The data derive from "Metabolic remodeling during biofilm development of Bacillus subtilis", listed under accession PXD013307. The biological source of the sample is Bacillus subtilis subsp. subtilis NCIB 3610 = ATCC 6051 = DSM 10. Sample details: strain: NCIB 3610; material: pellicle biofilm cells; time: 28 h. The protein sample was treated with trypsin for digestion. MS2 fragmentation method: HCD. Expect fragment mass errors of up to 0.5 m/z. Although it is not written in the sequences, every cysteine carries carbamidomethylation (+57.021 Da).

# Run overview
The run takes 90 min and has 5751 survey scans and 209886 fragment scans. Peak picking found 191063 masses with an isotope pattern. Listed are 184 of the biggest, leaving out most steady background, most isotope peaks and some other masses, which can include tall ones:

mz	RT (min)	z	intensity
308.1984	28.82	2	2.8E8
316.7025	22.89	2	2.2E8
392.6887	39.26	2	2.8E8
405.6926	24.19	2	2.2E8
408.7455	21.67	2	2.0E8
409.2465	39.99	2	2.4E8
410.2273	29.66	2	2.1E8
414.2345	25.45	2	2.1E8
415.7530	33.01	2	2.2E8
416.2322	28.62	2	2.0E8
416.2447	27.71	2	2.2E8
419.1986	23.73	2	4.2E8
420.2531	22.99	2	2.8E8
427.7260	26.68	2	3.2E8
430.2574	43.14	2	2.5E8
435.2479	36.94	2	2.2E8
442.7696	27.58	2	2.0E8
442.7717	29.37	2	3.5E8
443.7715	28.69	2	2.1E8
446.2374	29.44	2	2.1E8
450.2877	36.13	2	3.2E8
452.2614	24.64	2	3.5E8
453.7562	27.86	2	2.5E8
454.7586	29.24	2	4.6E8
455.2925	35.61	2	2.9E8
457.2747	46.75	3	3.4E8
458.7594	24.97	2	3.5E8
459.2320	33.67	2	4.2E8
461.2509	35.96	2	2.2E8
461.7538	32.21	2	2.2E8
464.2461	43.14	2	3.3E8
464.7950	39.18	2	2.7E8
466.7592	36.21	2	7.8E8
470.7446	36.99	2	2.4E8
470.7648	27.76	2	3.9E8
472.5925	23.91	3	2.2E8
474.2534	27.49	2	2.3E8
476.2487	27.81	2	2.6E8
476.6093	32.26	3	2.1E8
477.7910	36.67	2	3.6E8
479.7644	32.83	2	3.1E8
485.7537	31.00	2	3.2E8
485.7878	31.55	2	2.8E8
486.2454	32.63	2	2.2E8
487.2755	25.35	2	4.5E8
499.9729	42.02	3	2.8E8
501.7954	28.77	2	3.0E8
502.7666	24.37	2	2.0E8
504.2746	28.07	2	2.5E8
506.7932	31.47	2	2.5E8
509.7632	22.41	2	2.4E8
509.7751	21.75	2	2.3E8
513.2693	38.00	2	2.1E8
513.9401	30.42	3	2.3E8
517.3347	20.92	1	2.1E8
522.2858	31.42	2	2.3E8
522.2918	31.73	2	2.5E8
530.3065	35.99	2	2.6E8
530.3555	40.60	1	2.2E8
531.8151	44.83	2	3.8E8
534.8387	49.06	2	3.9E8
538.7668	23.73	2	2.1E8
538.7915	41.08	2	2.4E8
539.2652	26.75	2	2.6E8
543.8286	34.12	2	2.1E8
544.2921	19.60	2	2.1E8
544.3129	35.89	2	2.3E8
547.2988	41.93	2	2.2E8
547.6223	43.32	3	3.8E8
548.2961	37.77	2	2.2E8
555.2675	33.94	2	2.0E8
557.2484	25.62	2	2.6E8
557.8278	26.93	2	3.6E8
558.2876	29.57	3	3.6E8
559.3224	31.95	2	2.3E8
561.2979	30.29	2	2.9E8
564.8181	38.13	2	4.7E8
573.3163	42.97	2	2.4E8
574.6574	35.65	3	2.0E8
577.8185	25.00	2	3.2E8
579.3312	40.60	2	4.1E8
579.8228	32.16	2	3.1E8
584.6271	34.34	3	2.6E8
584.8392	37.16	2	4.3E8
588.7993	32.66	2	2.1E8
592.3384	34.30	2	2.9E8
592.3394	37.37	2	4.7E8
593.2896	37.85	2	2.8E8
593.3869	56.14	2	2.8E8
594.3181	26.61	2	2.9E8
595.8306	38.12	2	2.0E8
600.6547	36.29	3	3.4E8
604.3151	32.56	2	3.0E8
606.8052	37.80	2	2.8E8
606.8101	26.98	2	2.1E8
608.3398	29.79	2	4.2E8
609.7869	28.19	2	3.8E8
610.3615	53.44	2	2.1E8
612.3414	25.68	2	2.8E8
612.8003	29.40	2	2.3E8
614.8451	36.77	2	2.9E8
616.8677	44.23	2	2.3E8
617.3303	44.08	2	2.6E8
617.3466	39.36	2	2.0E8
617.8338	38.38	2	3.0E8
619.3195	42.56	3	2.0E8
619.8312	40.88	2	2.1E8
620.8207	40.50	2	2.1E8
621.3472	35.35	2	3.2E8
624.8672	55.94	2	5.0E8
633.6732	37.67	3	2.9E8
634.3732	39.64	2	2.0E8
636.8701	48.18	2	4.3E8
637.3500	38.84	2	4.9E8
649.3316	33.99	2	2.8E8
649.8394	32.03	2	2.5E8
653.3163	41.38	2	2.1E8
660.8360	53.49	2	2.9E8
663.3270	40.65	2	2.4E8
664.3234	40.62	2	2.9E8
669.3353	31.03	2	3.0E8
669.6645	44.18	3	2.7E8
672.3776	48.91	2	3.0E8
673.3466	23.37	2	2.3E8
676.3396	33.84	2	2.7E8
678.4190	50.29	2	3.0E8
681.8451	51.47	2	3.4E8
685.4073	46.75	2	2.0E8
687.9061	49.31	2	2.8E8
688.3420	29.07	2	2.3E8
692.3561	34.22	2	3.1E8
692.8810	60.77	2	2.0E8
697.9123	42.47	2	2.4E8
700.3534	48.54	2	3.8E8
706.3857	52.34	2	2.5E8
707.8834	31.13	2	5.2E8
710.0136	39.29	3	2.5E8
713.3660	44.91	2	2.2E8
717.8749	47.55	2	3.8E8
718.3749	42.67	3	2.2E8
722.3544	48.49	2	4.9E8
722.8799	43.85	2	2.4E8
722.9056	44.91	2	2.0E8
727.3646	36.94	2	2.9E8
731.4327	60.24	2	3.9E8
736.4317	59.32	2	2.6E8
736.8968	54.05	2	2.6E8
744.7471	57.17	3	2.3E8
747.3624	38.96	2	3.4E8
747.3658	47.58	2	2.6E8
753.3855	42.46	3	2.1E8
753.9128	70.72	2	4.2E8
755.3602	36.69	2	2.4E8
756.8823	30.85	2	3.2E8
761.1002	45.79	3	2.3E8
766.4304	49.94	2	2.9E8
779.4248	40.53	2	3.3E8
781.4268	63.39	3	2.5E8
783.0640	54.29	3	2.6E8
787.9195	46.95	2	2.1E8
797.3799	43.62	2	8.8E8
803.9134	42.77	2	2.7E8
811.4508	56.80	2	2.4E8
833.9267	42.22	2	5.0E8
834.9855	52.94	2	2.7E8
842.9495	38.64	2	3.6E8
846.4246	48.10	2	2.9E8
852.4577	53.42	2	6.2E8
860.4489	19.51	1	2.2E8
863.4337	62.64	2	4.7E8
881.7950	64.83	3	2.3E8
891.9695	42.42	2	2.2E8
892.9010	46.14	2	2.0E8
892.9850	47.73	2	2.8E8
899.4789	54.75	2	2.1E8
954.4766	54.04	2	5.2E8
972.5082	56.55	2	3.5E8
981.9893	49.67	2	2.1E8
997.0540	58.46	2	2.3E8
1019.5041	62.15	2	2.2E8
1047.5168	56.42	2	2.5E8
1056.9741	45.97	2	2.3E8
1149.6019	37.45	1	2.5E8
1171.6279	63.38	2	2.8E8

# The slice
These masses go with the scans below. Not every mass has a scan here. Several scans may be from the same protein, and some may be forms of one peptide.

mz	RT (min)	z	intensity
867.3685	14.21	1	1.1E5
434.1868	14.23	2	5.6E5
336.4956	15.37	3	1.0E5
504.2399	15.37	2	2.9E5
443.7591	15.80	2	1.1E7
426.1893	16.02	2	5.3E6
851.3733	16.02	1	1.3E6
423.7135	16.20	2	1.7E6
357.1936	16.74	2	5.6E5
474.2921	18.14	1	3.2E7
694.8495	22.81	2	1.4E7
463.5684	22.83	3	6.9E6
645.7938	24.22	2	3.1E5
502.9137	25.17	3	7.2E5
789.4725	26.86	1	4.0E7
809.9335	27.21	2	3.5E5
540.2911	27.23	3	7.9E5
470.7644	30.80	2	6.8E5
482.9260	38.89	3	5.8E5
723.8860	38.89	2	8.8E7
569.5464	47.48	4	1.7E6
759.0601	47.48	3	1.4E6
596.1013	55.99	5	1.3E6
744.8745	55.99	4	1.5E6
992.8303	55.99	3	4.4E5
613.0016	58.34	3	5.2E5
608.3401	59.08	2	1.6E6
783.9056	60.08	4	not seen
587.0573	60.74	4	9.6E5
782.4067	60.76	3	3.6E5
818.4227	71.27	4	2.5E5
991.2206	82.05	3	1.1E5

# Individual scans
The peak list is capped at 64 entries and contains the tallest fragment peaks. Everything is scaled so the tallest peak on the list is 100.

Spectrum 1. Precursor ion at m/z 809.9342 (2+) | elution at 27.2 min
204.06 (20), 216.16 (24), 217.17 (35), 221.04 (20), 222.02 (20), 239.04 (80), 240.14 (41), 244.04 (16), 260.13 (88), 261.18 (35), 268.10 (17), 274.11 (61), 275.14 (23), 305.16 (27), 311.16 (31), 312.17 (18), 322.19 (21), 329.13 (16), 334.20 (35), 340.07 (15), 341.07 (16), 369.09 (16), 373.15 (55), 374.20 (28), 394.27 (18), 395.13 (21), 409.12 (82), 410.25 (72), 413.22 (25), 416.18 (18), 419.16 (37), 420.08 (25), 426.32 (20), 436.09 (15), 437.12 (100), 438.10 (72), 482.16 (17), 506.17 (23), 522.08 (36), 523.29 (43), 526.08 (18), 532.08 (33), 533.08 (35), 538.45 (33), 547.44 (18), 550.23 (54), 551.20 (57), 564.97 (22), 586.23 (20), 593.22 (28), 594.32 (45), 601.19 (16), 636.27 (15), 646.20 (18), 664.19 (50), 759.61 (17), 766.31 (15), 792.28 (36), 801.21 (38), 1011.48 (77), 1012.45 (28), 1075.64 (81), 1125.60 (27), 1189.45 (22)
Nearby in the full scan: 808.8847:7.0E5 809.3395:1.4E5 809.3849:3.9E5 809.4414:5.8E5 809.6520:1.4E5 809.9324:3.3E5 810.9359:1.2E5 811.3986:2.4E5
Ion assignments:
| m/z | ion |
|---|---|
| 416.18 | y3+ +IKR |
| 1075.64 | y9+ |
| 538.45 | y9++ |
| 1189.45 | y10+ +N |
| 216.16 | b2+ +QS |
| 329.13 | b3+ +I |
| 311.16 | b3-H2O+ |
| 413.22 | b4-NH3+ |
| 526.08 | b5-H2O+ |
| 801.21 | prec-H2O++ |
Peptide call: QSITNPNTIM[+15.9949]SIKR
Conf.: fairly confident, 90%
Next best: none in contention

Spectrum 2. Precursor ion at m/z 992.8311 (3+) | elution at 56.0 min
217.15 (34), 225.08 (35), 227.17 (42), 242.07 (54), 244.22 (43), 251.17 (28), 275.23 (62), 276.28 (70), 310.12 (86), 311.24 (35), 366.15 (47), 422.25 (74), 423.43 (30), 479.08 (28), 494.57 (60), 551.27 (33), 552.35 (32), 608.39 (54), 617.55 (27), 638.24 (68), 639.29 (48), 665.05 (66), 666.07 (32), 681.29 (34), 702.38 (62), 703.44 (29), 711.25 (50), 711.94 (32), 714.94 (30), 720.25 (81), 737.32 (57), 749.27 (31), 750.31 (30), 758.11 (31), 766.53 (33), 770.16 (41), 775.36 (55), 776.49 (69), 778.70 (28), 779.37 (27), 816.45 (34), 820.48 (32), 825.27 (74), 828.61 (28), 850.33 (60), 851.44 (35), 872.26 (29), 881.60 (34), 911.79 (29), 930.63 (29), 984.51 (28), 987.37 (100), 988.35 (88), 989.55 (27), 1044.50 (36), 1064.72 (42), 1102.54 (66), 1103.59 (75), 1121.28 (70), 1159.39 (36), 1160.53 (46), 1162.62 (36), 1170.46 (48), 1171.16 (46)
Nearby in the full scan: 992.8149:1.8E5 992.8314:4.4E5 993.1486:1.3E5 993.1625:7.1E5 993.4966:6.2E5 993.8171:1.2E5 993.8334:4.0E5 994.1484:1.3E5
Ion assignments:
| m/z | ion |
|---|---|
| 275.23 | y2+ +KK |
| 422.25 | y3+ +F |
| 551.27 | y4+ +E |
| 638.24 | y5+ +S |
| 737.32 | y6+ +V |
| 850.33 | y7+ +L |
| 987.37 | y8+ +H |
| 1102.54 | y9+ +D |
| 778.70 | y13++ |
| 1044.50 | b11+ |
| 1159.39 | b12+ +D |
| 711.25 | b14++ +FD |
| 775.36 | b15++ +Q |
| 825.27 | b16++ +V |
| 881.60 | b17++ +I |
| 1170.46 | b22++ |
| 872.26 | b9+ or b17-H2O++ |
| 851.44 | y7+ isotope |
Peptide call: STAGDNRLGGDDFDQVIIDHLVSEFKK
Conf.: confident, 99%
Next best: none in contention

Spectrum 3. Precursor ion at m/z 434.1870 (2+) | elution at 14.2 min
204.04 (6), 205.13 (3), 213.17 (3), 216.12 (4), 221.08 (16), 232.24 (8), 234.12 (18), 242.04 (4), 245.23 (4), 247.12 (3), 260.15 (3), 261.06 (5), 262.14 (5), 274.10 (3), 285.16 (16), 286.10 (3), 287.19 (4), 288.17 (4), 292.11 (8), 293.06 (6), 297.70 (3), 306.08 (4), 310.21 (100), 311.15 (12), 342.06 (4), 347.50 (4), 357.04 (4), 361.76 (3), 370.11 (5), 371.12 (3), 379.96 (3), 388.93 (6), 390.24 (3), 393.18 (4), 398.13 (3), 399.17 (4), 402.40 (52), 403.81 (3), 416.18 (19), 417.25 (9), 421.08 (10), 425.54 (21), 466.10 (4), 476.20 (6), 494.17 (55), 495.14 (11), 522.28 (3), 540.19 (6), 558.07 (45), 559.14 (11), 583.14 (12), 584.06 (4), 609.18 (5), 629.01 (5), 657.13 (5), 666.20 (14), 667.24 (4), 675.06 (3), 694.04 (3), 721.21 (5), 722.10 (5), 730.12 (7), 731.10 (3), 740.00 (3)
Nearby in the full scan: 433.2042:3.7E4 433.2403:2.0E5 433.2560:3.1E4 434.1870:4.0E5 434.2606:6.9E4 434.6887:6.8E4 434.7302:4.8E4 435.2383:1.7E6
Ion assignments:
| m/z | ion |
|---|---|
| 310.21 | y2+ +YK |
| 583.14 | y5+ +GTD |
| 285.16 | b2+ +HM[+15.9949] |
| 342.06 | b3+ +G |
| 558.07 | b5+ +TD |
| 721.21 | b6+ +Y |
| 540.19 | b5-H2O+ |
| 292.11 | y2-H2O+ or y5++ |
| 559.14 | b5+ isotope |
| 584.06 | y5+ isotope |
Peptide call: HM[+15.9949]GTDYK
Conf.: confident, 99%
Next best: none in contention

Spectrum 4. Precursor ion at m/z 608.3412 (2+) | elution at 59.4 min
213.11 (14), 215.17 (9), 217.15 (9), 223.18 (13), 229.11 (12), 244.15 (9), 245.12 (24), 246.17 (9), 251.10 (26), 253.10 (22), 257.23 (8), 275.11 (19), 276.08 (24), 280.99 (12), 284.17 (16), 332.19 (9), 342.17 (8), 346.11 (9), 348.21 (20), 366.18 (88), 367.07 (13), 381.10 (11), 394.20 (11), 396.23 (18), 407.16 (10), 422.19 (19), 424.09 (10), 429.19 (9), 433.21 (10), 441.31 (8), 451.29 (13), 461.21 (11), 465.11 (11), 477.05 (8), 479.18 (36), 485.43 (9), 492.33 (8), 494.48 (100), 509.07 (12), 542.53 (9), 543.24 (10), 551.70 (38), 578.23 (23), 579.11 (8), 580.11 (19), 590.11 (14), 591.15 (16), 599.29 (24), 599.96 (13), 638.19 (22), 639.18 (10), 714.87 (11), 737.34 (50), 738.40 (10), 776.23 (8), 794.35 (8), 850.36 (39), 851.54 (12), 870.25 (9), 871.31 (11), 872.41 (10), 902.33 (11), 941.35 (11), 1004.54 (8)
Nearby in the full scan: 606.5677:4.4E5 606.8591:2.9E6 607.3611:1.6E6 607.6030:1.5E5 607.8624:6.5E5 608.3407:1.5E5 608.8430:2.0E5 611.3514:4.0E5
Relative to scan 2, this peptide measures about 1760.80 Da lighter. The peaks in common include scan 2's y2+, y3+, y5+, y6+ and y7+.
Ion assignments:
| m/z | ion |
|---|---|
| 275.11 | y2+ +KK |
| 422.19 | y3+ +F |
| 638.19 | y5+ +SE |
| 737.34 | y6+ +V |
| 850.36 | y7+ +L |
| 494.48 | y8++ +H |
| 551.70 | y9++ +D |
| 229.11 | b2+ +ID |
| 366.18 | b3+ +H |
| 479.18 | b4+ +L |
| 578.23 | b5+ +V |
| 794.35 | b7+ +SE |
| 941.35 | b8+ +F |
| 461.21 | b4-H2O+ |
| 599.29 | prec-H2O++ |
| 367.07 | b3+ isotope |
| 579.11 | b5+ isotope |
| 639.18 | y5+ isotope |
| 738.40 | y6+ isotope |
| 851.54 | y7+ isotope |
Peptide call: IDHLVSEFKK
Conf.: confident, 99%
Next best: none in contention

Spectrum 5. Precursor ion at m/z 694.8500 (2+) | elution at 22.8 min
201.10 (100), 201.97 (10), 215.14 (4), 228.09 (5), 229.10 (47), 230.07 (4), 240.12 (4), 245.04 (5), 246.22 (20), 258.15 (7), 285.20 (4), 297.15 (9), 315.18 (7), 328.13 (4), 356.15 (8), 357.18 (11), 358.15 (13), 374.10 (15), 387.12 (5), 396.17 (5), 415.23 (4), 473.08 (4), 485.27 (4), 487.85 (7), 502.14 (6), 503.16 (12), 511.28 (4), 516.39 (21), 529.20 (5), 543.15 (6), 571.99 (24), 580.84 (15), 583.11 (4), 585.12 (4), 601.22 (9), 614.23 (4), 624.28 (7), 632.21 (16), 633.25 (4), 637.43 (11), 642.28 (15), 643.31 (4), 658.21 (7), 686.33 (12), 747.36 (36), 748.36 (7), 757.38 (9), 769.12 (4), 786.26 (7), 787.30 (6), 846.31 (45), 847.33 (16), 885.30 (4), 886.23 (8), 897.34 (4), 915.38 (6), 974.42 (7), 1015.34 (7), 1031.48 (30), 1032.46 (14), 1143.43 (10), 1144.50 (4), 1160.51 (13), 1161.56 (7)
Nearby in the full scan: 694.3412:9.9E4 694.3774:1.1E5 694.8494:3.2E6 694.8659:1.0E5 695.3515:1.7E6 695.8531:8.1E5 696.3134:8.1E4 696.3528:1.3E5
Ion assignments:
| m/z | ion |
|---|---|
| 246.22 | y2+ +VK |
| 503.16 | y4+ +EQ |
| 632.21 | y5+ +E |
| 747.36 | y6+ +D |
| 846.31 | y7+ +V |
| 974.42 | y8+ +K |
| 487.85 | y8++ |
| 1031.48 | y9+ +G |
| 516.39 | y9++ |
| 1160.51 | y10+ +E |
| 580.84 | y10++ |
| 637.43 | y11++ +L |
| 229.10 | b2+ +DL |
| 358.15 | b3+ +E |
| 543.15 | b5+ +GK |
| 642.28 | b6+ +V |
| 757.38 | b7+ +D |
| 886.23 | b8+ +E |
| 1015.34 | b9+ +E |
| 1143.43 | b10+ +Q |
| 228.09 | y2-H2O+ |
| 356.15 | y3-H2O+ |
| 357.18 | y3-NH3+ |
| 485.27 | y4-H2O+ |
| 624.28 | b6-H2O+ |
| 201.10 | a2+ |
| 387.12 | a4+ |
| 374.10 | y3+ or y6++ |
| 633.25 | y5+ isotope |
| 643.31 | b6+ isotope |
| 748.36 | y6+ isotope |
| 847.33 | y7+ isotope |
| 1032.46 | y9+ isotope |
| 1144.50 | b10+ isotope |
| 1161.56 | y10+ isotope |
Peptide call: DLEGKVDEEQVK
Conf.: confident, 99%
Next best: none in contention

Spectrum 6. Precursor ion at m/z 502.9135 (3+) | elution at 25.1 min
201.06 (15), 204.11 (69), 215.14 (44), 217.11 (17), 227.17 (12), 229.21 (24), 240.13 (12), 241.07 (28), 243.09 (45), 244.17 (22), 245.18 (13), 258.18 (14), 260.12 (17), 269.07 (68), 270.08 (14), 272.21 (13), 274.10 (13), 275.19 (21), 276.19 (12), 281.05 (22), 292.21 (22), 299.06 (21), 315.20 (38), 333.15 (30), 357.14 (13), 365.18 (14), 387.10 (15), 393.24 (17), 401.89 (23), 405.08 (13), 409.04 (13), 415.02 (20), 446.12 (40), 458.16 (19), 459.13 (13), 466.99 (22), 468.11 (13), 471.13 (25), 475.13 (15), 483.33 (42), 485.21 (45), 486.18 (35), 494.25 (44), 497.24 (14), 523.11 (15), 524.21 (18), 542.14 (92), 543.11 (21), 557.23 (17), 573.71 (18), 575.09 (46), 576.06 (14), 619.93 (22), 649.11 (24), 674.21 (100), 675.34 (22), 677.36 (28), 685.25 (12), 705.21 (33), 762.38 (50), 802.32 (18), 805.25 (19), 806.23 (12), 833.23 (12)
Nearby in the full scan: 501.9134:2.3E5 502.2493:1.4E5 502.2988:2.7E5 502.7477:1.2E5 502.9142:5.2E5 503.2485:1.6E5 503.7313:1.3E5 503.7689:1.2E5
Ion assignments:
| m/z | ion |
|---|---|
| 204.11 | y2+ +GK |
| 333.15 | y3+ +E |
| 446.12 | y4+ +I |
| 674.21 | y6+ +VE |
| 802.32 | y7+ +K |
| 401.89 | y7++ |
| 483.33 | y8++ +Y |
| 619.93 | y11++ +GTD |
| 685.25 | y12++ +M |
| 269.07 | b2+ +HM |
| 542.14 | b5+ +GTD |
| 705.21 | b6+ +Y |
| 833.23 | b7+ +K |
| 557.23 | y5-H2O+ |
| 241.07 | a2+ |
| 543.11 | b5+ isotope |
| 675.34 | y6+ isotope |
Peptide call: HMGTDYKVEIEGK
Conf.: confident, 99%
Next best: none in contention

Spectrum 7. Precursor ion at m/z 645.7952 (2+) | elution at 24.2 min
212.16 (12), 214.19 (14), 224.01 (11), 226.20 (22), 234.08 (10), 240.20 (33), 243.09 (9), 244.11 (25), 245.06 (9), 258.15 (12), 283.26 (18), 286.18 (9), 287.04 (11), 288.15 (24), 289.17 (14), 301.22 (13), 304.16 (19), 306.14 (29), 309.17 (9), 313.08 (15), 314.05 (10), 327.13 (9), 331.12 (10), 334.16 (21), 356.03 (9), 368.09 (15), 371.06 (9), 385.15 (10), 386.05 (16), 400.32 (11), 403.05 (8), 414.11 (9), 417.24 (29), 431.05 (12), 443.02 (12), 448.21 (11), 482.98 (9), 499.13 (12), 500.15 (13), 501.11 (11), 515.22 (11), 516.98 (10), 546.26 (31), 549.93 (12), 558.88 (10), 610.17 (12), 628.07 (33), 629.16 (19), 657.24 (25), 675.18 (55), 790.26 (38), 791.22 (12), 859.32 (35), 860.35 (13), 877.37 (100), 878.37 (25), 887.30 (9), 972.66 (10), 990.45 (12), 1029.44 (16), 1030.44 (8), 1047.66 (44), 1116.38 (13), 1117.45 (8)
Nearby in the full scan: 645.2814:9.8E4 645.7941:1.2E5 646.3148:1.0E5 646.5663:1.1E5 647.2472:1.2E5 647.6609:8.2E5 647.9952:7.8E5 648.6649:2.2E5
Ion assignments:
| m/z | ion |
|---|---|
| 304.16 | y2+ +ER |
| 417.24 | y3+ +I |
| 546.26 | y4+ +E |
| 675.18 | y5+ +E |
| 790.26 | y6+ +D |
| 877.37 | y7+ +S |
| 990.45 | y8+ +L |
| 1047.66 | y9+ +G |
| 558.88 | y10++ +S[-18.0106] |
| 244.11 | b3+ +SSS[-18.0106] |
| 301.22 | b4+ +G |
| 414.11 | b5+ +L |
| 286.18 | y2-H2O+ |
| 1029.44 | y9-H2O+ |
| 1116.38 | b11+ or y10+ |
| 791.22 | y6+ isotope |
| 878.37 | y7+ isotope |
Peptide call: SSS[-18.0106]GLSDEEIER
Conf.: tentative, 40%
Next best: S[-18.0106]SSGLSDEEIER (doubtful, 20%); SS[-18.0106]SGLSDEEIER (doubtful, 20%); none of these (doubtful, 20%)

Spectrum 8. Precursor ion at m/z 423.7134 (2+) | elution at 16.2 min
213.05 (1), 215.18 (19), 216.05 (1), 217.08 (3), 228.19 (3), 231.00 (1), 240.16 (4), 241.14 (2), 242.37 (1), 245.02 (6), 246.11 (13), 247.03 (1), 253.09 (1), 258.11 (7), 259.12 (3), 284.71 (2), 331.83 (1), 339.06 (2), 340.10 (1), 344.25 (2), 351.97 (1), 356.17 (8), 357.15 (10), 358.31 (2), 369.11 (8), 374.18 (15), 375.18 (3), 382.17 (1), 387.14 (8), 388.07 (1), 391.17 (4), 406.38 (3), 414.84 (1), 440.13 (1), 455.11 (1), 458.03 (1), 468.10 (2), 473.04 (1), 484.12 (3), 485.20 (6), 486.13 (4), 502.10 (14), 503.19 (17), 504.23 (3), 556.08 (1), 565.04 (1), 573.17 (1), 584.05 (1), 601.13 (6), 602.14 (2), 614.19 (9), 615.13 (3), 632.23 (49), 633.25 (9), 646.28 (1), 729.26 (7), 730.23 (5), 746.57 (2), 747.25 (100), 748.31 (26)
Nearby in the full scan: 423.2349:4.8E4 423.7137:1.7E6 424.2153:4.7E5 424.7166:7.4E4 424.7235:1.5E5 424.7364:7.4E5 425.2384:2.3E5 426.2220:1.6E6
Relative to scan 5, the neutral mass is about 542.27 Da lighter. Recurring here: scan 5's y2+, y4+, y5+ and y6+. Shifted by that mass: scan 5's b7+ to 215.18 (b2+ here), b10+ to 601.13 (b5+ here).
Ion assignments:
| m/z | ion |
|---|---|
| 246.11 | y2+ +VK |
| 374.18 | y3+ +Q |
| 503.19 | y4+ +E |
| 632.23 | y5+ +E |
| 747.25 | y6+ +D |
| 215.18 | b2+ +VD |
| 601.13 | b5+ +EEQ |
| 228.19 | y2-H2O+ |
| 356.17 | y3-H2O+ |
| 357.15 | y3-NH3+ |
| 485.20 | y4-H2O+ |
| 614.19 | y5-H2O+ |
| 729.26 | y6-H2O+ |
| 358.31 | y3-NH3+ isotope |
| 375.18 | y3+ isotope |
| 504.23 | y4+ isotope |
| 602.14 | b5+ isotope |
| 633.25 | y5+ isotope |
| 748.31 | y6+ isotope |
Peptide call: VDEEQVK
Conf.: confident, 99%
Next best: none in contention

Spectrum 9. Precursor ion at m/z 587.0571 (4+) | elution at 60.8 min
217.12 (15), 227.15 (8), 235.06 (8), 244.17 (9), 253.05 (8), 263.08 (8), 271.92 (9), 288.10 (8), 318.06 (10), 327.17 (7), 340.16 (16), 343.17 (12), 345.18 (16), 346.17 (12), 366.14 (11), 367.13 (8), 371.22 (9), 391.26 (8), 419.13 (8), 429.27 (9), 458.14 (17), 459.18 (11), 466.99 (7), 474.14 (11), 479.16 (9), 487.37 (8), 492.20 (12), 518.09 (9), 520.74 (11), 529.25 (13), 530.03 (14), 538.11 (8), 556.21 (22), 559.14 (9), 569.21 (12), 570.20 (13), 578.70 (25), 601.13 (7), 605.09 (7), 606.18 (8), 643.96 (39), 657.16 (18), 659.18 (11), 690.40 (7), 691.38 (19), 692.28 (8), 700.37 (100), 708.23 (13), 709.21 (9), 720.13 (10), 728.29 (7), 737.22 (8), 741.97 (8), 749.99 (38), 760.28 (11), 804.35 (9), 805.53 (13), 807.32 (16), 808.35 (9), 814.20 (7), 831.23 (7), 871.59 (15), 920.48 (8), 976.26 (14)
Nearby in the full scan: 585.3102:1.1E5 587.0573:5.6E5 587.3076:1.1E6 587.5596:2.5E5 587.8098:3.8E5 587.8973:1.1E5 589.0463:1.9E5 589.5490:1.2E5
Ion assignments:
| m/z | ion |
|---|---|
| 345.18 | y2+ +K[+70.0419]K |
| 492.20 | y3+ +F |
| 708.23 | y5+ +SE |
| 807.32 | y6+ +V |
| 920.48 | y7+ +L |
| 529.25 | y8++ +H |
| 700.37 | y11++ +IID |
| 466.99 | y11+++ |
| 343.17 | b4+ |
| 458.14 | b5+ +D |
| 605.09 | b6+ +F |
| 720.13 | b7+ +D |
| 327.17 | y2-H2O+ |
| 831.23 | b8-NH3+ |
| 474.14 | y3-H2O+ or b9++ |
| 808.35 | y6+ isotope |
Peptide call: LGGDDFDQVIIDHLVSEFK[+70.0419]K
Conf.: fairly confident, 90%
Next best: none in contention

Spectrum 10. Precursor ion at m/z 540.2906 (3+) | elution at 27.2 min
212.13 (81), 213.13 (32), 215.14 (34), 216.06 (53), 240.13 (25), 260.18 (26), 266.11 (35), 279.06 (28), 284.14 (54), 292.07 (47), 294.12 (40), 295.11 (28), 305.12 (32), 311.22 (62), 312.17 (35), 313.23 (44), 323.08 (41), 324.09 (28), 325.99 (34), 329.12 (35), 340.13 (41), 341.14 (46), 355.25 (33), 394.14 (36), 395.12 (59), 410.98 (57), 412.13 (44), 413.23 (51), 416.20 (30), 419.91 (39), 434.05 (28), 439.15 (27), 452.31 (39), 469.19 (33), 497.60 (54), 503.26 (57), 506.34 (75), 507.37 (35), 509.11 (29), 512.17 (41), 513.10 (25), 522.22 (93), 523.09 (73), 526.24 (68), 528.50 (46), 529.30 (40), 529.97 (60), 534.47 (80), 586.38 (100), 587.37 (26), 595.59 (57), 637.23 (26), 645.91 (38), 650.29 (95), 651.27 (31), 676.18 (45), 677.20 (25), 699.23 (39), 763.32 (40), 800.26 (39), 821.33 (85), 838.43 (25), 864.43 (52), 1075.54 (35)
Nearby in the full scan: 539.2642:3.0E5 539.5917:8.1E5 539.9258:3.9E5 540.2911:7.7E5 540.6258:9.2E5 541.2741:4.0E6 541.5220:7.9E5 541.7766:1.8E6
The same neutral mass as scan 1, at another charge and at about the same time. The peaks in common include that scan's b2+, b3+, y3+ and y9+.
Ion assignments:
| m/z | ion |
|---|---|
| 416.20 | y3+ +IKR |
| 503.26 | y4+ +S |
| 650.29 | y5+ +M[+15.9949] |
| 763.32 | y6+ +I |
| 864.43 | y7+ +T |
| 1075.54 | y9+ +PN |
| 595.59 | y10++ +N |
| 645.91 | y11++ +T |
| 216.06 | b2+ +QS |
| 329.12 | b3+ +I |
| 838.43 | b8-H2O+ |
| 637.23 | y11-NH3++ or y11-H2O++ |
| 534.47 | prec-H2O+++ |
| 651.27 | y5+ isotope |
Peptide call: QSITNPNTIM[+15.9949]SIKR
Conf.: confident, 99%
Next best: none in contention

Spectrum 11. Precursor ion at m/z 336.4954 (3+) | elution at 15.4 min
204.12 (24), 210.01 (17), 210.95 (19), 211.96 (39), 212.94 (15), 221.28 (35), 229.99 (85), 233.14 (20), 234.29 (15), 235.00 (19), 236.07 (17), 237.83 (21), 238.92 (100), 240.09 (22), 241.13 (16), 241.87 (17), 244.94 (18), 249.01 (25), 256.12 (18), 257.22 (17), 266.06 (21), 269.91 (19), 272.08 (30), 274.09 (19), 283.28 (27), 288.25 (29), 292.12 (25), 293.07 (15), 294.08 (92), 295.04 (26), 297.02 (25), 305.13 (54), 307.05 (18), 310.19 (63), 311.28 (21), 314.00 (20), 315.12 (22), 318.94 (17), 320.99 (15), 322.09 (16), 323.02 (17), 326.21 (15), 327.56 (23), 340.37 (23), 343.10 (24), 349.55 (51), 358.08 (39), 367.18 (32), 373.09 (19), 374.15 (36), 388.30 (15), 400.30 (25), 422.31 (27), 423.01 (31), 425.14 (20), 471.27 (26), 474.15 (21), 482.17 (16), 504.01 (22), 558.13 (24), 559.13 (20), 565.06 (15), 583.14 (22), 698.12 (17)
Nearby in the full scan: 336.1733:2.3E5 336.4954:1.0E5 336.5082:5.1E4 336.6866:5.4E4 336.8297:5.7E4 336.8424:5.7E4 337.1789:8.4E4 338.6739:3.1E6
Ion assignments:
| m/z | ion |
|---|---|
| 310.19 | y2+ +YK |
| 358.08 | y6++ |
| 294.08 | b2+ +RH |
| 482.17 | b4+ +MG |
| 241.87 | b4++ |
| 349.55 | b6++ +TD |
| 425.14 | y3+ or b3+ |
| 583.14 | y5+ or b5+ |
Peptide call: RHMGTDYK
Conf.: fairly confident, 90%
Next best: none in contention

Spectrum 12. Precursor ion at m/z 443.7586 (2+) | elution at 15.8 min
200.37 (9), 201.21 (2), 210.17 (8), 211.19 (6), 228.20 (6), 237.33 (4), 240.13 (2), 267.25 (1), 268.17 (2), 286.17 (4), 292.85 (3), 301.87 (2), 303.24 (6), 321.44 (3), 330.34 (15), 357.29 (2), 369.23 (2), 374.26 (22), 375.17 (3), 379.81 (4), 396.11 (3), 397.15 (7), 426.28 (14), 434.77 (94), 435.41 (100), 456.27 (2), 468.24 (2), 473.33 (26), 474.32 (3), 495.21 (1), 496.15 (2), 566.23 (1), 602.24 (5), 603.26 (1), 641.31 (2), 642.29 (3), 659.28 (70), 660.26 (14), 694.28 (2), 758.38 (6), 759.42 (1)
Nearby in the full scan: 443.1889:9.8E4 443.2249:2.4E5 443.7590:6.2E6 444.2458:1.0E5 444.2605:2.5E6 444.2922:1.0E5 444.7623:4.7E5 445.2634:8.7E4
Ion assignments:
| m/z | ion |
|---|---|
| 303.24 | y2+ +KR |
| 374.26 | y3+ +A |
| 473.33 | y4+ +V |
| 237.33 | y4++ |
| 602.24 | y5+ +E |
| 659.28 | y6+ +G |
| 330.34 | y6++ |
| 758.38 | y7+ +V |
| 379.81 | y7++ |
| 228.20 | b2+ +QV |
| 286.17 | y2-NH3+ |
| 357.29 | y3-NH3+ |
| 641.31 | y6-H2O+ |
| 642.29 | y6-NH3+ |
| 210.17 | b2-H2O+ |
| 396.11 | b4-H2O+ |
| 397.15 | b4-NH3+ |
| 496.15 | b5-NH3+ |
| 694.28 | b7-H2O+ |
| 200.37 | a2+ |
| 434.77 | prec-H2O++ |
| 375.17 | y3+ isotope |
| 474.32 | y4+ isotope |
| 603.26 | y5+ isotope |
| 660.26 | y6+ isotope |
| 759.42 | y7+ isotope |
Peptide call: QVGEVAKR
Conf.: confident, 99%
Next best: none in contention

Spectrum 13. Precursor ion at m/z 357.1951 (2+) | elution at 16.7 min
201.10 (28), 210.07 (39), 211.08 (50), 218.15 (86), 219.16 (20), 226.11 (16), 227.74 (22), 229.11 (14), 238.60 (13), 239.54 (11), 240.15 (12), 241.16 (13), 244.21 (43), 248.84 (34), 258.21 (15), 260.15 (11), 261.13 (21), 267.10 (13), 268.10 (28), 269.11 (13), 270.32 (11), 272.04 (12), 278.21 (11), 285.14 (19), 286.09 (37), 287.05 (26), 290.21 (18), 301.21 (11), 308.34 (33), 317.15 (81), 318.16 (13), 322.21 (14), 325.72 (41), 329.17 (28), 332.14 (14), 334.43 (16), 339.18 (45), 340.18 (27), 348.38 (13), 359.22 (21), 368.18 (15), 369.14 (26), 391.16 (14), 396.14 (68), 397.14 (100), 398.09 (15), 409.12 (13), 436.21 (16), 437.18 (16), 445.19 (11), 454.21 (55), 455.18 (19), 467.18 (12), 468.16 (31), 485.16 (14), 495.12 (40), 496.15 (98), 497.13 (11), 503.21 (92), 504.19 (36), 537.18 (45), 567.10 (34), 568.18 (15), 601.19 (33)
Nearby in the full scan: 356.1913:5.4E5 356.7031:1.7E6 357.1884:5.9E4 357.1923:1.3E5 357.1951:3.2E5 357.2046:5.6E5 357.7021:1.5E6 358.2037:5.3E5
Ion assignments:
| m/z | ion |
|---|---|
| 218.15 | y2+ +AK |
| 317.15 | y3+ +V |
| 503.21 | y5+ +GE |
| 211.08 | b2+ +[-17.0265]-QV |
| 268.10 | b3+ +G |
| 397.14 | b4+ +E |
| 496.15 | b5+ +V |
| 201.10 | y2-NH3+ |
| 240.15 | a3+ |
| 348.38 | prec-H2O++ |
| 398.09 | b4+ isotope |
| 497.13 | b5+ isotope |
| 504.19 | y5+ isotope |
Peptide call: [-17.0265]-QVGEVAK
Conf.: confident, 99%
Next best: none in contention

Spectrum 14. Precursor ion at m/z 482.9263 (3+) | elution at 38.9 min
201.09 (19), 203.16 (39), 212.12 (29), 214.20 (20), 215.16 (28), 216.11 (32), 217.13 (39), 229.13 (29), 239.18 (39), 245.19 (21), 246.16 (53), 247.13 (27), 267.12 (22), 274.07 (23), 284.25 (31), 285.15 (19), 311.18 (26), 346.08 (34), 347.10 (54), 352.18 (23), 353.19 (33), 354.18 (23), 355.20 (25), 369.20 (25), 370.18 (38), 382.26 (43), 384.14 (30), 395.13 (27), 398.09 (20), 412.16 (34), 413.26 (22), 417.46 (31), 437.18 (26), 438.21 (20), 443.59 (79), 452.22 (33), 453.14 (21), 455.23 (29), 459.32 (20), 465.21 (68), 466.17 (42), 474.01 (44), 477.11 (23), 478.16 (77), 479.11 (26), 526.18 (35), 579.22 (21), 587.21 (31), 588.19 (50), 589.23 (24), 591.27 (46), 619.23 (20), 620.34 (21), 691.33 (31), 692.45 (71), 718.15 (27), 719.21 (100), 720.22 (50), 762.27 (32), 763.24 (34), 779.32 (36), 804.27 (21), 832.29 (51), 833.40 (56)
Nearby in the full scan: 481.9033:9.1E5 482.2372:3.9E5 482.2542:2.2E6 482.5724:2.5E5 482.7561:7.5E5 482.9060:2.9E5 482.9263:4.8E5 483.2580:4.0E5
Relative to scan 10, the neutral mass is about 172.09 Da lighter. Recurring here: scan 10's b2+. Shifted by that mass: scan 10's y5+ to 478.16 (y4+ here), y6+ to 591.27 (y5+ here), y7+ to 692.45 (y6+ here).
Ion assignments:
| m/z | ion |
|---|---|
| 347.10 | y3+ +SIK |
| 478.16 | y4+ +M |
| 591.27 | y5+ +I |
| 692.45 | y6+ +T |
| 452.22 | y8++ +PN |
| 216.11 | b2+ +QS |
| 311.18 | b3-H2O+ |
| 369.20 | b7-H2O++ |
| 477.11 | prec-H2O+++ |
| 479.11 | y4+ isotope |
Peptide call: QSITNPNTIMSIK
Conf.: confident, 99%
Next best: none in contention

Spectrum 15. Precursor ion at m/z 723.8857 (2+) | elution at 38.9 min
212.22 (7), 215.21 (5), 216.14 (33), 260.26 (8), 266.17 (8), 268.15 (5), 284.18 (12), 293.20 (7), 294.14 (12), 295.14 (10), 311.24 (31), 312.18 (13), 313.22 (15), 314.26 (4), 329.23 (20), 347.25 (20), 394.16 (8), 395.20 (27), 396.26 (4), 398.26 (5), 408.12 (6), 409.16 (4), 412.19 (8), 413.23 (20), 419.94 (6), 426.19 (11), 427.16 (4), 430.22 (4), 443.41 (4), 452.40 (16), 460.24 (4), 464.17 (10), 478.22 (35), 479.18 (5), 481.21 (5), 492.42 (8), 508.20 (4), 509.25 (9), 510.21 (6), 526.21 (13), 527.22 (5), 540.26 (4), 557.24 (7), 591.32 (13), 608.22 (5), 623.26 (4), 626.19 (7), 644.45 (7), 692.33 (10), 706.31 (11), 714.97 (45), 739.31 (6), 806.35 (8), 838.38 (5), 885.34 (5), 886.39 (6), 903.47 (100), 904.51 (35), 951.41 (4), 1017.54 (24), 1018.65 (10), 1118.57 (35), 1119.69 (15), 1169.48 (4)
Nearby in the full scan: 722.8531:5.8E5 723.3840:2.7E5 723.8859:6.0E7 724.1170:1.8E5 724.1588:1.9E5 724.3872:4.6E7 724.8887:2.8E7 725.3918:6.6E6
Same neutral mass as scan 14, in a different charge state and at about the same time. The peaks in common include scan 14's b2+, y3+, y4+, y5+, y6+ and y8++.
Ion assignments:
| m/z | ion |
|---|---|
| 260.26 | y2+ +IK |
| 347.25 | y3+ +S |
| 478.22 | y4+ +M |
| 591.32 | y5+ +I |
| 692.33 | y6+ +T |
| 806.35 | y7+ +N |
| 903.47 | y8+ +P |
| 452.40 | y8++ |
| 1017.54 | y9+ +N |
| 509.25 | y9++ |
| 1118.57 | y10+ +T |
| 216.14 | b2+ +QS |
| 430.22 | b4+ +IT |
| 460.24 | y4-H2O+ |
| 886.39 | y8-NH3+ |
| 311.24 | b3-H2O+ |
| 412.19 | b4-H2O+ |
| 413.23 | b4-NH3+ |
| 526.21 | b5-H2O+ |
| 623.26 | b6-H2O+ |
| 838.38 | b8-H2O+ |
| 951.41 | b9-H2O+ |
| 1169.48 | b11-H2O+ |
| 329.23 | b3+ or y3-H2O+ |
| 714.97 | prec-H2O++ |
| 479.18 | y4+ isotope |
| 904.51 | y8+ isotope |
| 1018.65 | y9+ isotope |
| 1119.69 | y10+ isotope |
Peptide call: QSITNPNTIMSIK
Conf.: confident, 99%
Next best: none in contention

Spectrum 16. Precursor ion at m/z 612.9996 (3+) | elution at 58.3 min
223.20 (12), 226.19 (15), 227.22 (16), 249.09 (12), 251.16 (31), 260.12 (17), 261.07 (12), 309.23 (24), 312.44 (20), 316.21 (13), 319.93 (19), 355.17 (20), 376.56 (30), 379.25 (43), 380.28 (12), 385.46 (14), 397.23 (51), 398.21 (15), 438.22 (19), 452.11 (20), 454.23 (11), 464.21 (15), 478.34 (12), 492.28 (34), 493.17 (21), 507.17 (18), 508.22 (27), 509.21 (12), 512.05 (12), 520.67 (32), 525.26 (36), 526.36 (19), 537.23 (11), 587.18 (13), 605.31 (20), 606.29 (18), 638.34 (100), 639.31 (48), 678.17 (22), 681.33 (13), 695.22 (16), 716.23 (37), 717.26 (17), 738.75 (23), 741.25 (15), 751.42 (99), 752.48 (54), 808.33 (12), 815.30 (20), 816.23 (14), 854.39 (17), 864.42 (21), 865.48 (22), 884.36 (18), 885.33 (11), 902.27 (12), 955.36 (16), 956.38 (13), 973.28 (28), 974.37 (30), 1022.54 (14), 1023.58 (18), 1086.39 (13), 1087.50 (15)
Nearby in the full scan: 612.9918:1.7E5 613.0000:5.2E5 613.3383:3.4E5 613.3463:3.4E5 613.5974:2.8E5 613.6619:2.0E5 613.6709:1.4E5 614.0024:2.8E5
Ion assignments:
| m/z | ion |
|---|---|
| 260.12 | y2+ +LK |
| 397.23 | y3+ +H |
| 525.26 | y4+ +Q |
| 638.34 | y5+ +L |
| 751.42 | y6+ +I |
| 864.42 | y7+ +I |
| 1022.54 | y9+ +SA |
| 512.05 | y9++ |
| 587.18 | b5+ |
| 716.23 | b6+ +E |
| 815.30 | b7+ +V |
| 902.27 | b8+ +S |
| 452.11 | b8++ |
| 973.28 | b9+ +A |
| 1086.39 | b10+ +I |
| 379.25 | y3-H2O+ |
| 508.22 | y4-NH3+ |
| 884.36 | b8-H2O+ |
| 955.36 | b9-H2O+ |
| 478.34 | b9-H2O++ |
| 380.28 | y3-H2O+ isotope |
| 398.21 | y3+ isotope |
| 509.21 | y4-NH3+ isotope |
| 639.31 | y5+ isotope |
| 717.26 | b6+ isotope |
| 752.48 | y6+ isotope |
| 885.33 | b8-H2O+ isotope |
| 956.38 | b9-H2O+ isotope |
Peptide call: D[-18.0106]YTPQEVSAIILQHLK
Conf.: tentative, 45%
Next best: DYT[-18.0106]PQEVSAIILQHLK (doubtful, 30%); DYTPQE[-18.0106]VSAIILQHLK (doubtful, 15%); none of these (doubtful, 10%)

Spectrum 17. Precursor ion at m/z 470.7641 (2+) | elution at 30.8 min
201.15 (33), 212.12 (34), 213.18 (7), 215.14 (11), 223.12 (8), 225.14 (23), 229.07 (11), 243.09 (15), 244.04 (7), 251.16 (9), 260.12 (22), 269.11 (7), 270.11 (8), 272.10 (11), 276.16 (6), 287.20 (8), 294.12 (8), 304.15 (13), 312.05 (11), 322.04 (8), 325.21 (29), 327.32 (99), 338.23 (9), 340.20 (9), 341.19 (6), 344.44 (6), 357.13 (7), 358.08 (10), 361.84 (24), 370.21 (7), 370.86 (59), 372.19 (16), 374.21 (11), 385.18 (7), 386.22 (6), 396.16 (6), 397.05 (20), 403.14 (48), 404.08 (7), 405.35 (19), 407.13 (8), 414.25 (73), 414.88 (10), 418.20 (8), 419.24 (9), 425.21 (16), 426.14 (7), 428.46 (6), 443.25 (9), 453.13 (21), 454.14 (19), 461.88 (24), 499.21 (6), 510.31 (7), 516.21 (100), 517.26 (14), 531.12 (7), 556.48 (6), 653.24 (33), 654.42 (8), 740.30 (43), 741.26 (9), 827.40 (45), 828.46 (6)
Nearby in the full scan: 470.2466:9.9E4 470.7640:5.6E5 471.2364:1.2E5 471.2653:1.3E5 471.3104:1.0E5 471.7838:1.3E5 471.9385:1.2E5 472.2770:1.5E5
Ion assignments:
| m/z | ion |
|---|---|
| 304.15 | y2+ +ER |
| 403.14 | y3+ +V |
| 516.21 | y4+ +L |
| 653.24 | y5+ +H |
| 327.32 | y5++ |
| 740.30 | y6+ +S |
| 370.86 | y6++ |
| 827.40 | y7+ +S |
| 414.25 | y7++ |
| 201.15 | b2+ +LS |
| 425.21 | b4+ +SH |
| 385.18 | y3-H2O+ |
| 499.21 | y4-NH3+ |
| 270.11 | b3-H2O+ |
| 407.13 | b4-H2O+ |
| 260.12 | a3+ |
| 510.31 | a5+ |
| 461.88 | prec-H2O++ |
| 404.08 | y3+ isotope |
| 517.26 | y4+ isotope |
| 654.42 | y5+ isotope |
| 741.26 | y6+ isotope |
| 828.46 | y7+ isotope |
Peptide call: LSSHLVER
Conf.: confident, 99%
Next best: none in contention

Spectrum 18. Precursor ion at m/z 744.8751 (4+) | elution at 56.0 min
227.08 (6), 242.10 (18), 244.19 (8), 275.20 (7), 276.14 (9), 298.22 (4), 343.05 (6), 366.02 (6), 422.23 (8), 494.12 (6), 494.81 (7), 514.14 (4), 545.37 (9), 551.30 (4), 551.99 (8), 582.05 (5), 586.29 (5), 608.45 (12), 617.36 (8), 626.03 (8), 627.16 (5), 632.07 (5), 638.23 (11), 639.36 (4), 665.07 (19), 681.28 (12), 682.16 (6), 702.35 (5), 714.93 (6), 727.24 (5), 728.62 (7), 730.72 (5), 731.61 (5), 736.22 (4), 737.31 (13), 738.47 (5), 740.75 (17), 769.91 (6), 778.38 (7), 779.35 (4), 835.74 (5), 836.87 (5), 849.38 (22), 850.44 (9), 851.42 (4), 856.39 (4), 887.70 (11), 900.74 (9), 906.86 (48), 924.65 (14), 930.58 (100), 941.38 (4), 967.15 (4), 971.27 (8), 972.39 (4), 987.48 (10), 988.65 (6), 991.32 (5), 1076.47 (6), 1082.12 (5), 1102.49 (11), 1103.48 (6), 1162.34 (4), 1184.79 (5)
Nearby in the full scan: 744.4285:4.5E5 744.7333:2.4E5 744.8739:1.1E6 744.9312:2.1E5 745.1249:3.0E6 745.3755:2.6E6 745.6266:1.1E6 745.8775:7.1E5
The same neutral mass as scan 2, at another charge and at about the same time. Shared peaks include scan 2's y3+, y4+, y5+, y6+, y7+, y8+, y9+ and y13++.
Ion assignments:
| m/z | ion |
|---|---|
| 275.20 | y2+ +KK |
| 422.23 | y3+ +F |
| 551.30 | y4+ +E |
| 276.14 | y4++ |
| 638.23 | y5+ +S |
| 737.31 | y6+ +V |
| 850.44 | y7+ +L |
| 987.48 | y8+ +H |
| 1102.49 | y9+ +D |
| 608.45 | y10++ +I |
| 665.07 | y11++ +I |
| 778.38 | y13++ +QV |
| 967.15 | y16++ +DFD |
| 849.38 | y22+++ |
| 887.70 | y23+++ +D |
| 906.86 | y24+++ +G |
| 930.58 | y25+++ +A |
| 242.10 | b3-H2O+ |
| 639.36 | y5+ isotope |
| 738.47 | y6+ isotope |
| 851.42 | y7+ isotope |
| 988.65 | y8+ isotope |
| 1103.48 | y9+ isotope |
Peptide call: STAGDNRLGGDDFDQVIIDHLVSEFKK
Conf.: confident, 99%
Next best: none in contention

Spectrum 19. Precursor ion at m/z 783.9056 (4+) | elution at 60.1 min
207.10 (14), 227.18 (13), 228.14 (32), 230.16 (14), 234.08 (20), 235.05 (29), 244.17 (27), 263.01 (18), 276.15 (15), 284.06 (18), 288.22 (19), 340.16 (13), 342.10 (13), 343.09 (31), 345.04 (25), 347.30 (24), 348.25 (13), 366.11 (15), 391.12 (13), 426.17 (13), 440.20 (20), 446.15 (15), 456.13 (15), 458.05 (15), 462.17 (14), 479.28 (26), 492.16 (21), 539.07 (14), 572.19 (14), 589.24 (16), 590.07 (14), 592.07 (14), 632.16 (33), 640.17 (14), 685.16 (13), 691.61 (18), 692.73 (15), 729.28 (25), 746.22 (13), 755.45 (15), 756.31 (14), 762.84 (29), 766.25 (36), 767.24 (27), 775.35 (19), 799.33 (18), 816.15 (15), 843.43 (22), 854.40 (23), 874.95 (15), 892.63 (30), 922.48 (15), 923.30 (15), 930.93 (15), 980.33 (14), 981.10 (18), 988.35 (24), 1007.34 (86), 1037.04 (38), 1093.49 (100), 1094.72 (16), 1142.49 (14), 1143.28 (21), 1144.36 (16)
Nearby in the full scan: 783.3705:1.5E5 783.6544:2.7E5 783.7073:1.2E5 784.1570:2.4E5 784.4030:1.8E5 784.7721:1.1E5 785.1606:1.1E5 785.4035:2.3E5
Ion assignments:
| m/z | ion |
|---|---|
| 234.08 | y2+ +SK |
| 347.30 | y3+ +L |
| 462.17 | y4+ +D |
| 288.22 | y5++ +I |
| 632.16 | y6+ +G |
| 746.22 | y7+ +N |
| 922.48 | y16++ |
| 980.33 | y17++ +D |
| 1037.04 | y18++ +I |
| 691.61 | y18+++ |
| 1093.49 | y19++ +I |
| 1142.49 | y20++ +V |
| 1007.34 | y27+++ |
| 228.14 | b3+ +LGG |
| 343.09 | b4+ +D |
| 458.05 | b5+ +D |
| 440.20 | b5-H2O+ |
| 729.28 | y7-NH3+ or y19+++ |
Peptide call: LGGDDFDQVIIDHLVSEFKKENGIDLSK isolated at M+1
Conf.: fairly confident, 85%
Next best: LGGDDFDQVIIDHLVSEFKKEN[+0.9840]GIDLSK (doubtful, 10%)

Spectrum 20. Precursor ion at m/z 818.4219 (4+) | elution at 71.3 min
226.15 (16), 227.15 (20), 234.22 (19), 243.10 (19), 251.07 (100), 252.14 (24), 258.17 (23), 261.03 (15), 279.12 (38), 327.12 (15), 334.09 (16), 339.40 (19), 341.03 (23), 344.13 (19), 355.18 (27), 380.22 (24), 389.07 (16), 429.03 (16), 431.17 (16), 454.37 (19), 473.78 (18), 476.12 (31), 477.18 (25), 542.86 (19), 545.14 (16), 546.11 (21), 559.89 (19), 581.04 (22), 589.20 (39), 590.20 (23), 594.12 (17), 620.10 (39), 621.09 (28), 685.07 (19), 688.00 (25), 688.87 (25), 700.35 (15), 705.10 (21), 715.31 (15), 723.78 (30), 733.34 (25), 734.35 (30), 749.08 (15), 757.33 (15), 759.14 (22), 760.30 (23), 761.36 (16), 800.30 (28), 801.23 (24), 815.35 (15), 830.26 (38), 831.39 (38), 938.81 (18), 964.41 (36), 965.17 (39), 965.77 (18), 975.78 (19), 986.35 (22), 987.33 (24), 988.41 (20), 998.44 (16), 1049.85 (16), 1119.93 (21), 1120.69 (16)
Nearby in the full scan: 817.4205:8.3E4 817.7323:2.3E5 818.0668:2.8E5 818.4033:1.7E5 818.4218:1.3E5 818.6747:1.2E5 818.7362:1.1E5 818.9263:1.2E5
Ion assignments:
| m/z | ion |
|---|---|
| 234.22 | y2+ +SK |
| 620.10 | y6+ |
| 733.34 | y7+ +L |
| 964.41 | y26+++ |
| 279.12 | b2+ +DY |
| 380.22 | b3+ +T |
| 734.35 | b6+ +PQE |
| 261.03 | b2-H2O+ |
| 815.35 | b7-H2O+ |
| 251.07 | a2+ |
Peptide call: DYTPQEVSAIILQHLKSYAESYLGETVSK isolated at M+1
Conf.: doubtful, 35%
Next best: DYTPQEVSAIILEHLKSYAESYLGETVSK (doubtful, 25%); none of these (tentative, 40%)

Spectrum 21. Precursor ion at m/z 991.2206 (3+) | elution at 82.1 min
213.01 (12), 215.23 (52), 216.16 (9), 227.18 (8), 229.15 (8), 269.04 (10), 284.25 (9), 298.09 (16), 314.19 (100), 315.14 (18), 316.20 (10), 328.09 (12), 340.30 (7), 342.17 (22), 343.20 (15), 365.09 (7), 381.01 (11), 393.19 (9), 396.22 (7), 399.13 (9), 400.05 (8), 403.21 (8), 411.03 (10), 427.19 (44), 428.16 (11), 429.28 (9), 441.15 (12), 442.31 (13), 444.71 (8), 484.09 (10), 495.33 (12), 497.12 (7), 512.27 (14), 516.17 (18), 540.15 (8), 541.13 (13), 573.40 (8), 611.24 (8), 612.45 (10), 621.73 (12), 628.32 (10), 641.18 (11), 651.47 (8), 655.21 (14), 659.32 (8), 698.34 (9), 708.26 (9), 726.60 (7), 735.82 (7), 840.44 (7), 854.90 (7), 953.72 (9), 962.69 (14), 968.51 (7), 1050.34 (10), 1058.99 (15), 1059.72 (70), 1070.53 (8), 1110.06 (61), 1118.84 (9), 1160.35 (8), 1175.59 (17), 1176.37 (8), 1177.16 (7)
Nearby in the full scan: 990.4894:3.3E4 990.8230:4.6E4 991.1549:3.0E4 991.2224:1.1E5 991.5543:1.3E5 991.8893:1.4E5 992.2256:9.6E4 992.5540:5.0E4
Ion assignments:
| m/z | ion |
|---|---|
| 403.21 | y3+ +IDR |
| 516.17 | y4+ +L |
| 962.69 | y7+ +FTK[+70.0419] |
| 1118.84 | y9+ +GV |
| 1175.59 | y10+ +G |
| 1058.99 | y19++ |
| 1110.06 | y20++ +T |
| 215.23 | b2+ +DV |
| 314.19 | b3+ +V |
| 427.19 | b4+ +L |
| 540.15 | b5+ +L |
| 655.21 | b6+ +D |
| 512.27 | a5+ |
| 428.16 | b4+ isotope |
Peptide call: DVVLLDVTPLSLGIETMGGVFTK[+70.0419]LIDR
Conf.: leaning, 65%
Next best: none of these (doubtful, 35%)

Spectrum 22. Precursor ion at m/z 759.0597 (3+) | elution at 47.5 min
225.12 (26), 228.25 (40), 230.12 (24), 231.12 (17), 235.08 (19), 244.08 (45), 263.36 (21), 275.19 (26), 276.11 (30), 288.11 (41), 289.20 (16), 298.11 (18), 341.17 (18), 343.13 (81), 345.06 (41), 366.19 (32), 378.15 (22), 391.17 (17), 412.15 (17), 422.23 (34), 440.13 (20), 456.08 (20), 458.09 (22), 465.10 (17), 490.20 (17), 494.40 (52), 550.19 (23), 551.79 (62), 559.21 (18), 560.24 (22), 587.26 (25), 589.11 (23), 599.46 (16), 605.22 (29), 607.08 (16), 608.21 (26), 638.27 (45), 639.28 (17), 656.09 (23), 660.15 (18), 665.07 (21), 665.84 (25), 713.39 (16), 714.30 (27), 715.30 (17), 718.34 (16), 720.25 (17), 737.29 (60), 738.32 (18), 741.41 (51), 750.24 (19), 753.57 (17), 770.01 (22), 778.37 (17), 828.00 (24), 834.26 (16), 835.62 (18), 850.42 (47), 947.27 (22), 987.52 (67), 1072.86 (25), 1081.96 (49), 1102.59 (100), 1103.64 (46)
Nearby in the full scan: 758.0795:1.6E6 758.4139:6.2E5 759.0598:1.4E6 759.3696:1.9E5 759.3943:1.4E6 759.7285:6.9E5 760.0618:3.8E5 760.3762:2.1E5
Compared with scan 9, the neutral mass is about 70.04 Da lighter. The peaks in common include scan 9's b4+, b5+, b6+ and b7+. Moved by the same mass: that scan's y2+ to 275.19, y3+ to 422.23, y5+ to 638.27, y6+ to 737.29, y7+ to 850.42.
Ion assignments:
| m/z | ion |
|---|---|
| 275.19 | y2+ +KK |
| 422.23 | y3+ +F |
| 276.11 | y4++ +E |
| 638.27 | y5+ +S |
| 737.29 | y6+ +V |
| 850.42 | y7+ +L |
| 987.52 | y8+ +H |
| 494.40 | y8++ |
| 1102.59 | y9+ +D |
| 608.21 | y10++ +I |
| 665.07 | y11++ +I |
| 714.30 | y12++ +V |
| 778.37 | y13++ +Q |
| 1081.96 | y19++ |
| 228.25 | b3+ +LGG |
| 343.13 | b4+ +D |
| 458.09 | b5+ +D |
| 605.22 | b6+ +F |
| 720.25 | b7+ +D |
| 713.39 | b13++ |
| 770.01 | b14++ +L |
| 599.46 | y10-H2O++ |
| 440.13 | b5-H2O+ |
| 587.26 | b6-H2O+ or b11++ |
| 639.28 | y5+ isotope |
| 738.32 | y6+ isotope |
| 1103.64 | y9+ isotope |
Peptide call: LGGDDFDQVIIDHLVSEFKK
Conf.: confident, 99%
Next best: none in contention

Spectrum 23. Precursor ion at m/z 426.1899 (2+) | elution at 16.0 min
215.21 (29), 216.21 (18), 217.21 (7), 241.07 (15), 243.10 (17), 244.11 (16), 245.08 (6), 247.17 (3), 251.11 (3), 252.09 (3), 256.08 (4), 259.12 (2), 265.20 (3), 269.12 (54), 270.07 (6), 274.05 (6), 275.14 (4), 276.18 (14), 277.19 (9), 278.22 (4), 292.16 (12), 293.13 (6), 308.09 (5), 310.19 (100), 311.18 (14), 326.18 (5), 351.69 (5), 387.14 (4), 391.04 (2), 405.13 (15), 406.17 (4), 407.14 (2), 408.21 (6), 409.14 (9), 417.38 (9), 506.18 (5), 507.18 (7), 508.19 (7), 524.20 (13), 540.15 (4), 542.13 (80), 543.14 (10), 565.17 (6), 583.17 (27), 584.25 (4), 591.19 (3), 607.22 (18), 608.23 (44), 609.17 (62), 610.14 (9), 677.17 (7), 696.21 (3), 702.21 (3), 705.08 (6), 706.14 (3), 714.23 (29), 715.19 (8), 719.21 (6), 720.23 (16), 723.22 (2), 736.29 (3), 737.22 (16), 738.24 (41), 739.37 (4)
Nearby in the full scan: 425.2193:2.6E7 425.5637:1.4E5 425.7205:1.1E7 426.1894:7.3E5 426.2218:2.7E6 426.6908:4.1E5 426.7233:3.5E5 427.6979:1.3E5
Against scan 3, the neutral mass is about 15.99 Da lighter. Shared peaks include that scan's y2+ and y5+. Moved by the same mass: that scan's b2+ to 269.12, b3+ to 326.18, b5+ to 542.13.
Ion assignments:
| m/z | ion |
|---|---|
| 310.19 | y2+ +YK |
| 583.17 | y5+ +GTD |
| 714.23 | y6+ +M |
| 269.12 | b2+ +HM |
| 326.18 | b3+ +G |
| 542.13 | b5+ +TD |
| 565.17 | y5-H2O+ |
| 696.21 | y6-H2O+ |
| 251.11 | b2-H2O+ |
| 308.09 | b3-H2O+ |
| 409.14 | b4-H2O+ |
| 524.20 | b5-H2O+ |
| 241.07 | a2+ |
| 677.17 | a6+ |
| 292.16 | y5++ or y2-H2O+ |
| 417.38 | prec-H2O++ |
| 543.14 | b5+ isotope |
| 584.25 | y5+ isotope |
| 715.19 | y6+ isotope |
Peptide call: HMGTDYK
Conf.: confident, 98%
Next best: none in contention

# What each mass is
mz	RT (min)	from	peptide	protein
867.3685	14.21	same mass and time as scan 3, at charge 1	HM[+15.9949]GTDYK	dnaK
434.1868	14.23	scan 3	HM[+15.9949]GTDYK	dnaK
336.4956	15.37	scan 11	RHMGTDYK	dnaK
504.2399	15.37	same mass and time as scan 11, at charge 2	RHMGTDYK	dnaK
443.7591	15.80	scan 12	QVGEVAKR	dnaK
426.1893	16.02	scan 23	HMGTDYK	dnaK
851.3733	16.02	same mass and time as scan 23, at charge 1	HMGTDYK	dnaK
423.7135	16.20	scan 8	VDEEQVK	dnaK
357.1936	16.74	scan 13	[-17.0265]-QVGEVAK	dnaK
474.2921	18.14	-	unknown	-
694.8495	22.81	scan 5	DLEGKVDEEQVK	dnaK
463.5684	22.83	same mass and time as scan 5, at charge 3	DLEGKVDEEQVK	dnaK
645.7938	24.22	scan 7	SSS[-18.0106]GLSDEEIER (only a guess)	dnaK, if the peptide is right
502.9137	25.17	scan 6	HMGTDYKVEIEGK	dnaK
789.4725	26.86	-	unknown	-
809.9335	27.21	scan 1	QSITNPNTIM[+15.9949]SIKR	dnaK
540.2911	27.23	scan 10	QSITNPNTIM[+15.9949]SIKR	dnaK
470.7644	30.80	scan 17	LSSHLVER	dnaK
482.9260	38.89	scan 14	QSITNPNTIMSIK	dnaK
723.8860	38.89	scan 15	QSITNPNTIMSIK	dnaK
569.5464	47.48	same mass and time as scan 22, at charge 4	LGGDDFDQVIIDHLVSEFKK	dnaK
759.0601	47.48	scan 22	LGGDDFDQVIIDHLVSEFKK	dnaK
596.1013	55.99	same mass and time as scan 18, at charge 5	STAGDNRLGGDDFDQVIIDHLVSEFKK	dnaK
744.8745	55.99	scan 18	STAGDNRLGGDDFDQVIIDHLVSEFKK	dnaK
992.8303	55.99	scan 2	STAGDNRLGGDDFDQVIIDHLVSEFKK	dnaK
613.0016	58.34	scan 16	D[-18.0106]YTPQEVSAIILQHLK (site uncertain)	dnaK
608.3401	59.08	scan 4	IDHLVSEFKK	dnaK
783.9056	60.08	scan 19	LGGDDFDQVIIDHLVSEFKKENGIDLSK isolated at M+1	dnaK
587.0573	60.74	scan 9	LGGDDFDQVIIDHLVSEFK[+70.0419]K	dnaK
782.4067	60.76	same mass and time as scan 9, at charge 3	LGGDDFDQVIIDHLVSEFK[+70.0419]K	dnaK
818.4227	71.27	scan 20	DYTPQEVSAIILQHLKSYAESYLGETVSK isolated at M+1 (only a guess)	dnaK, if the peptide is right
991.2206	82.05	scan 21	DVVLLDVTPLSLGIETMGGVFTK[+70.0419]LIDR (uncertain)	dnaK, if the peptide is right

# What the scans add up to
- Scans 1, 2, 3, 4, 5, 6, 8, 9, 10, 11, 12, 13, 14, 15, 16, 17, 18, 19, 22 and 23: 15 peptides of Chaperone protein DnaK (dnaK, P17820). These scans cover residues 48-98, 190-224, 278-285 and 522-533 of its 611 residues. Scans 7, 20 and 21 may belong here too.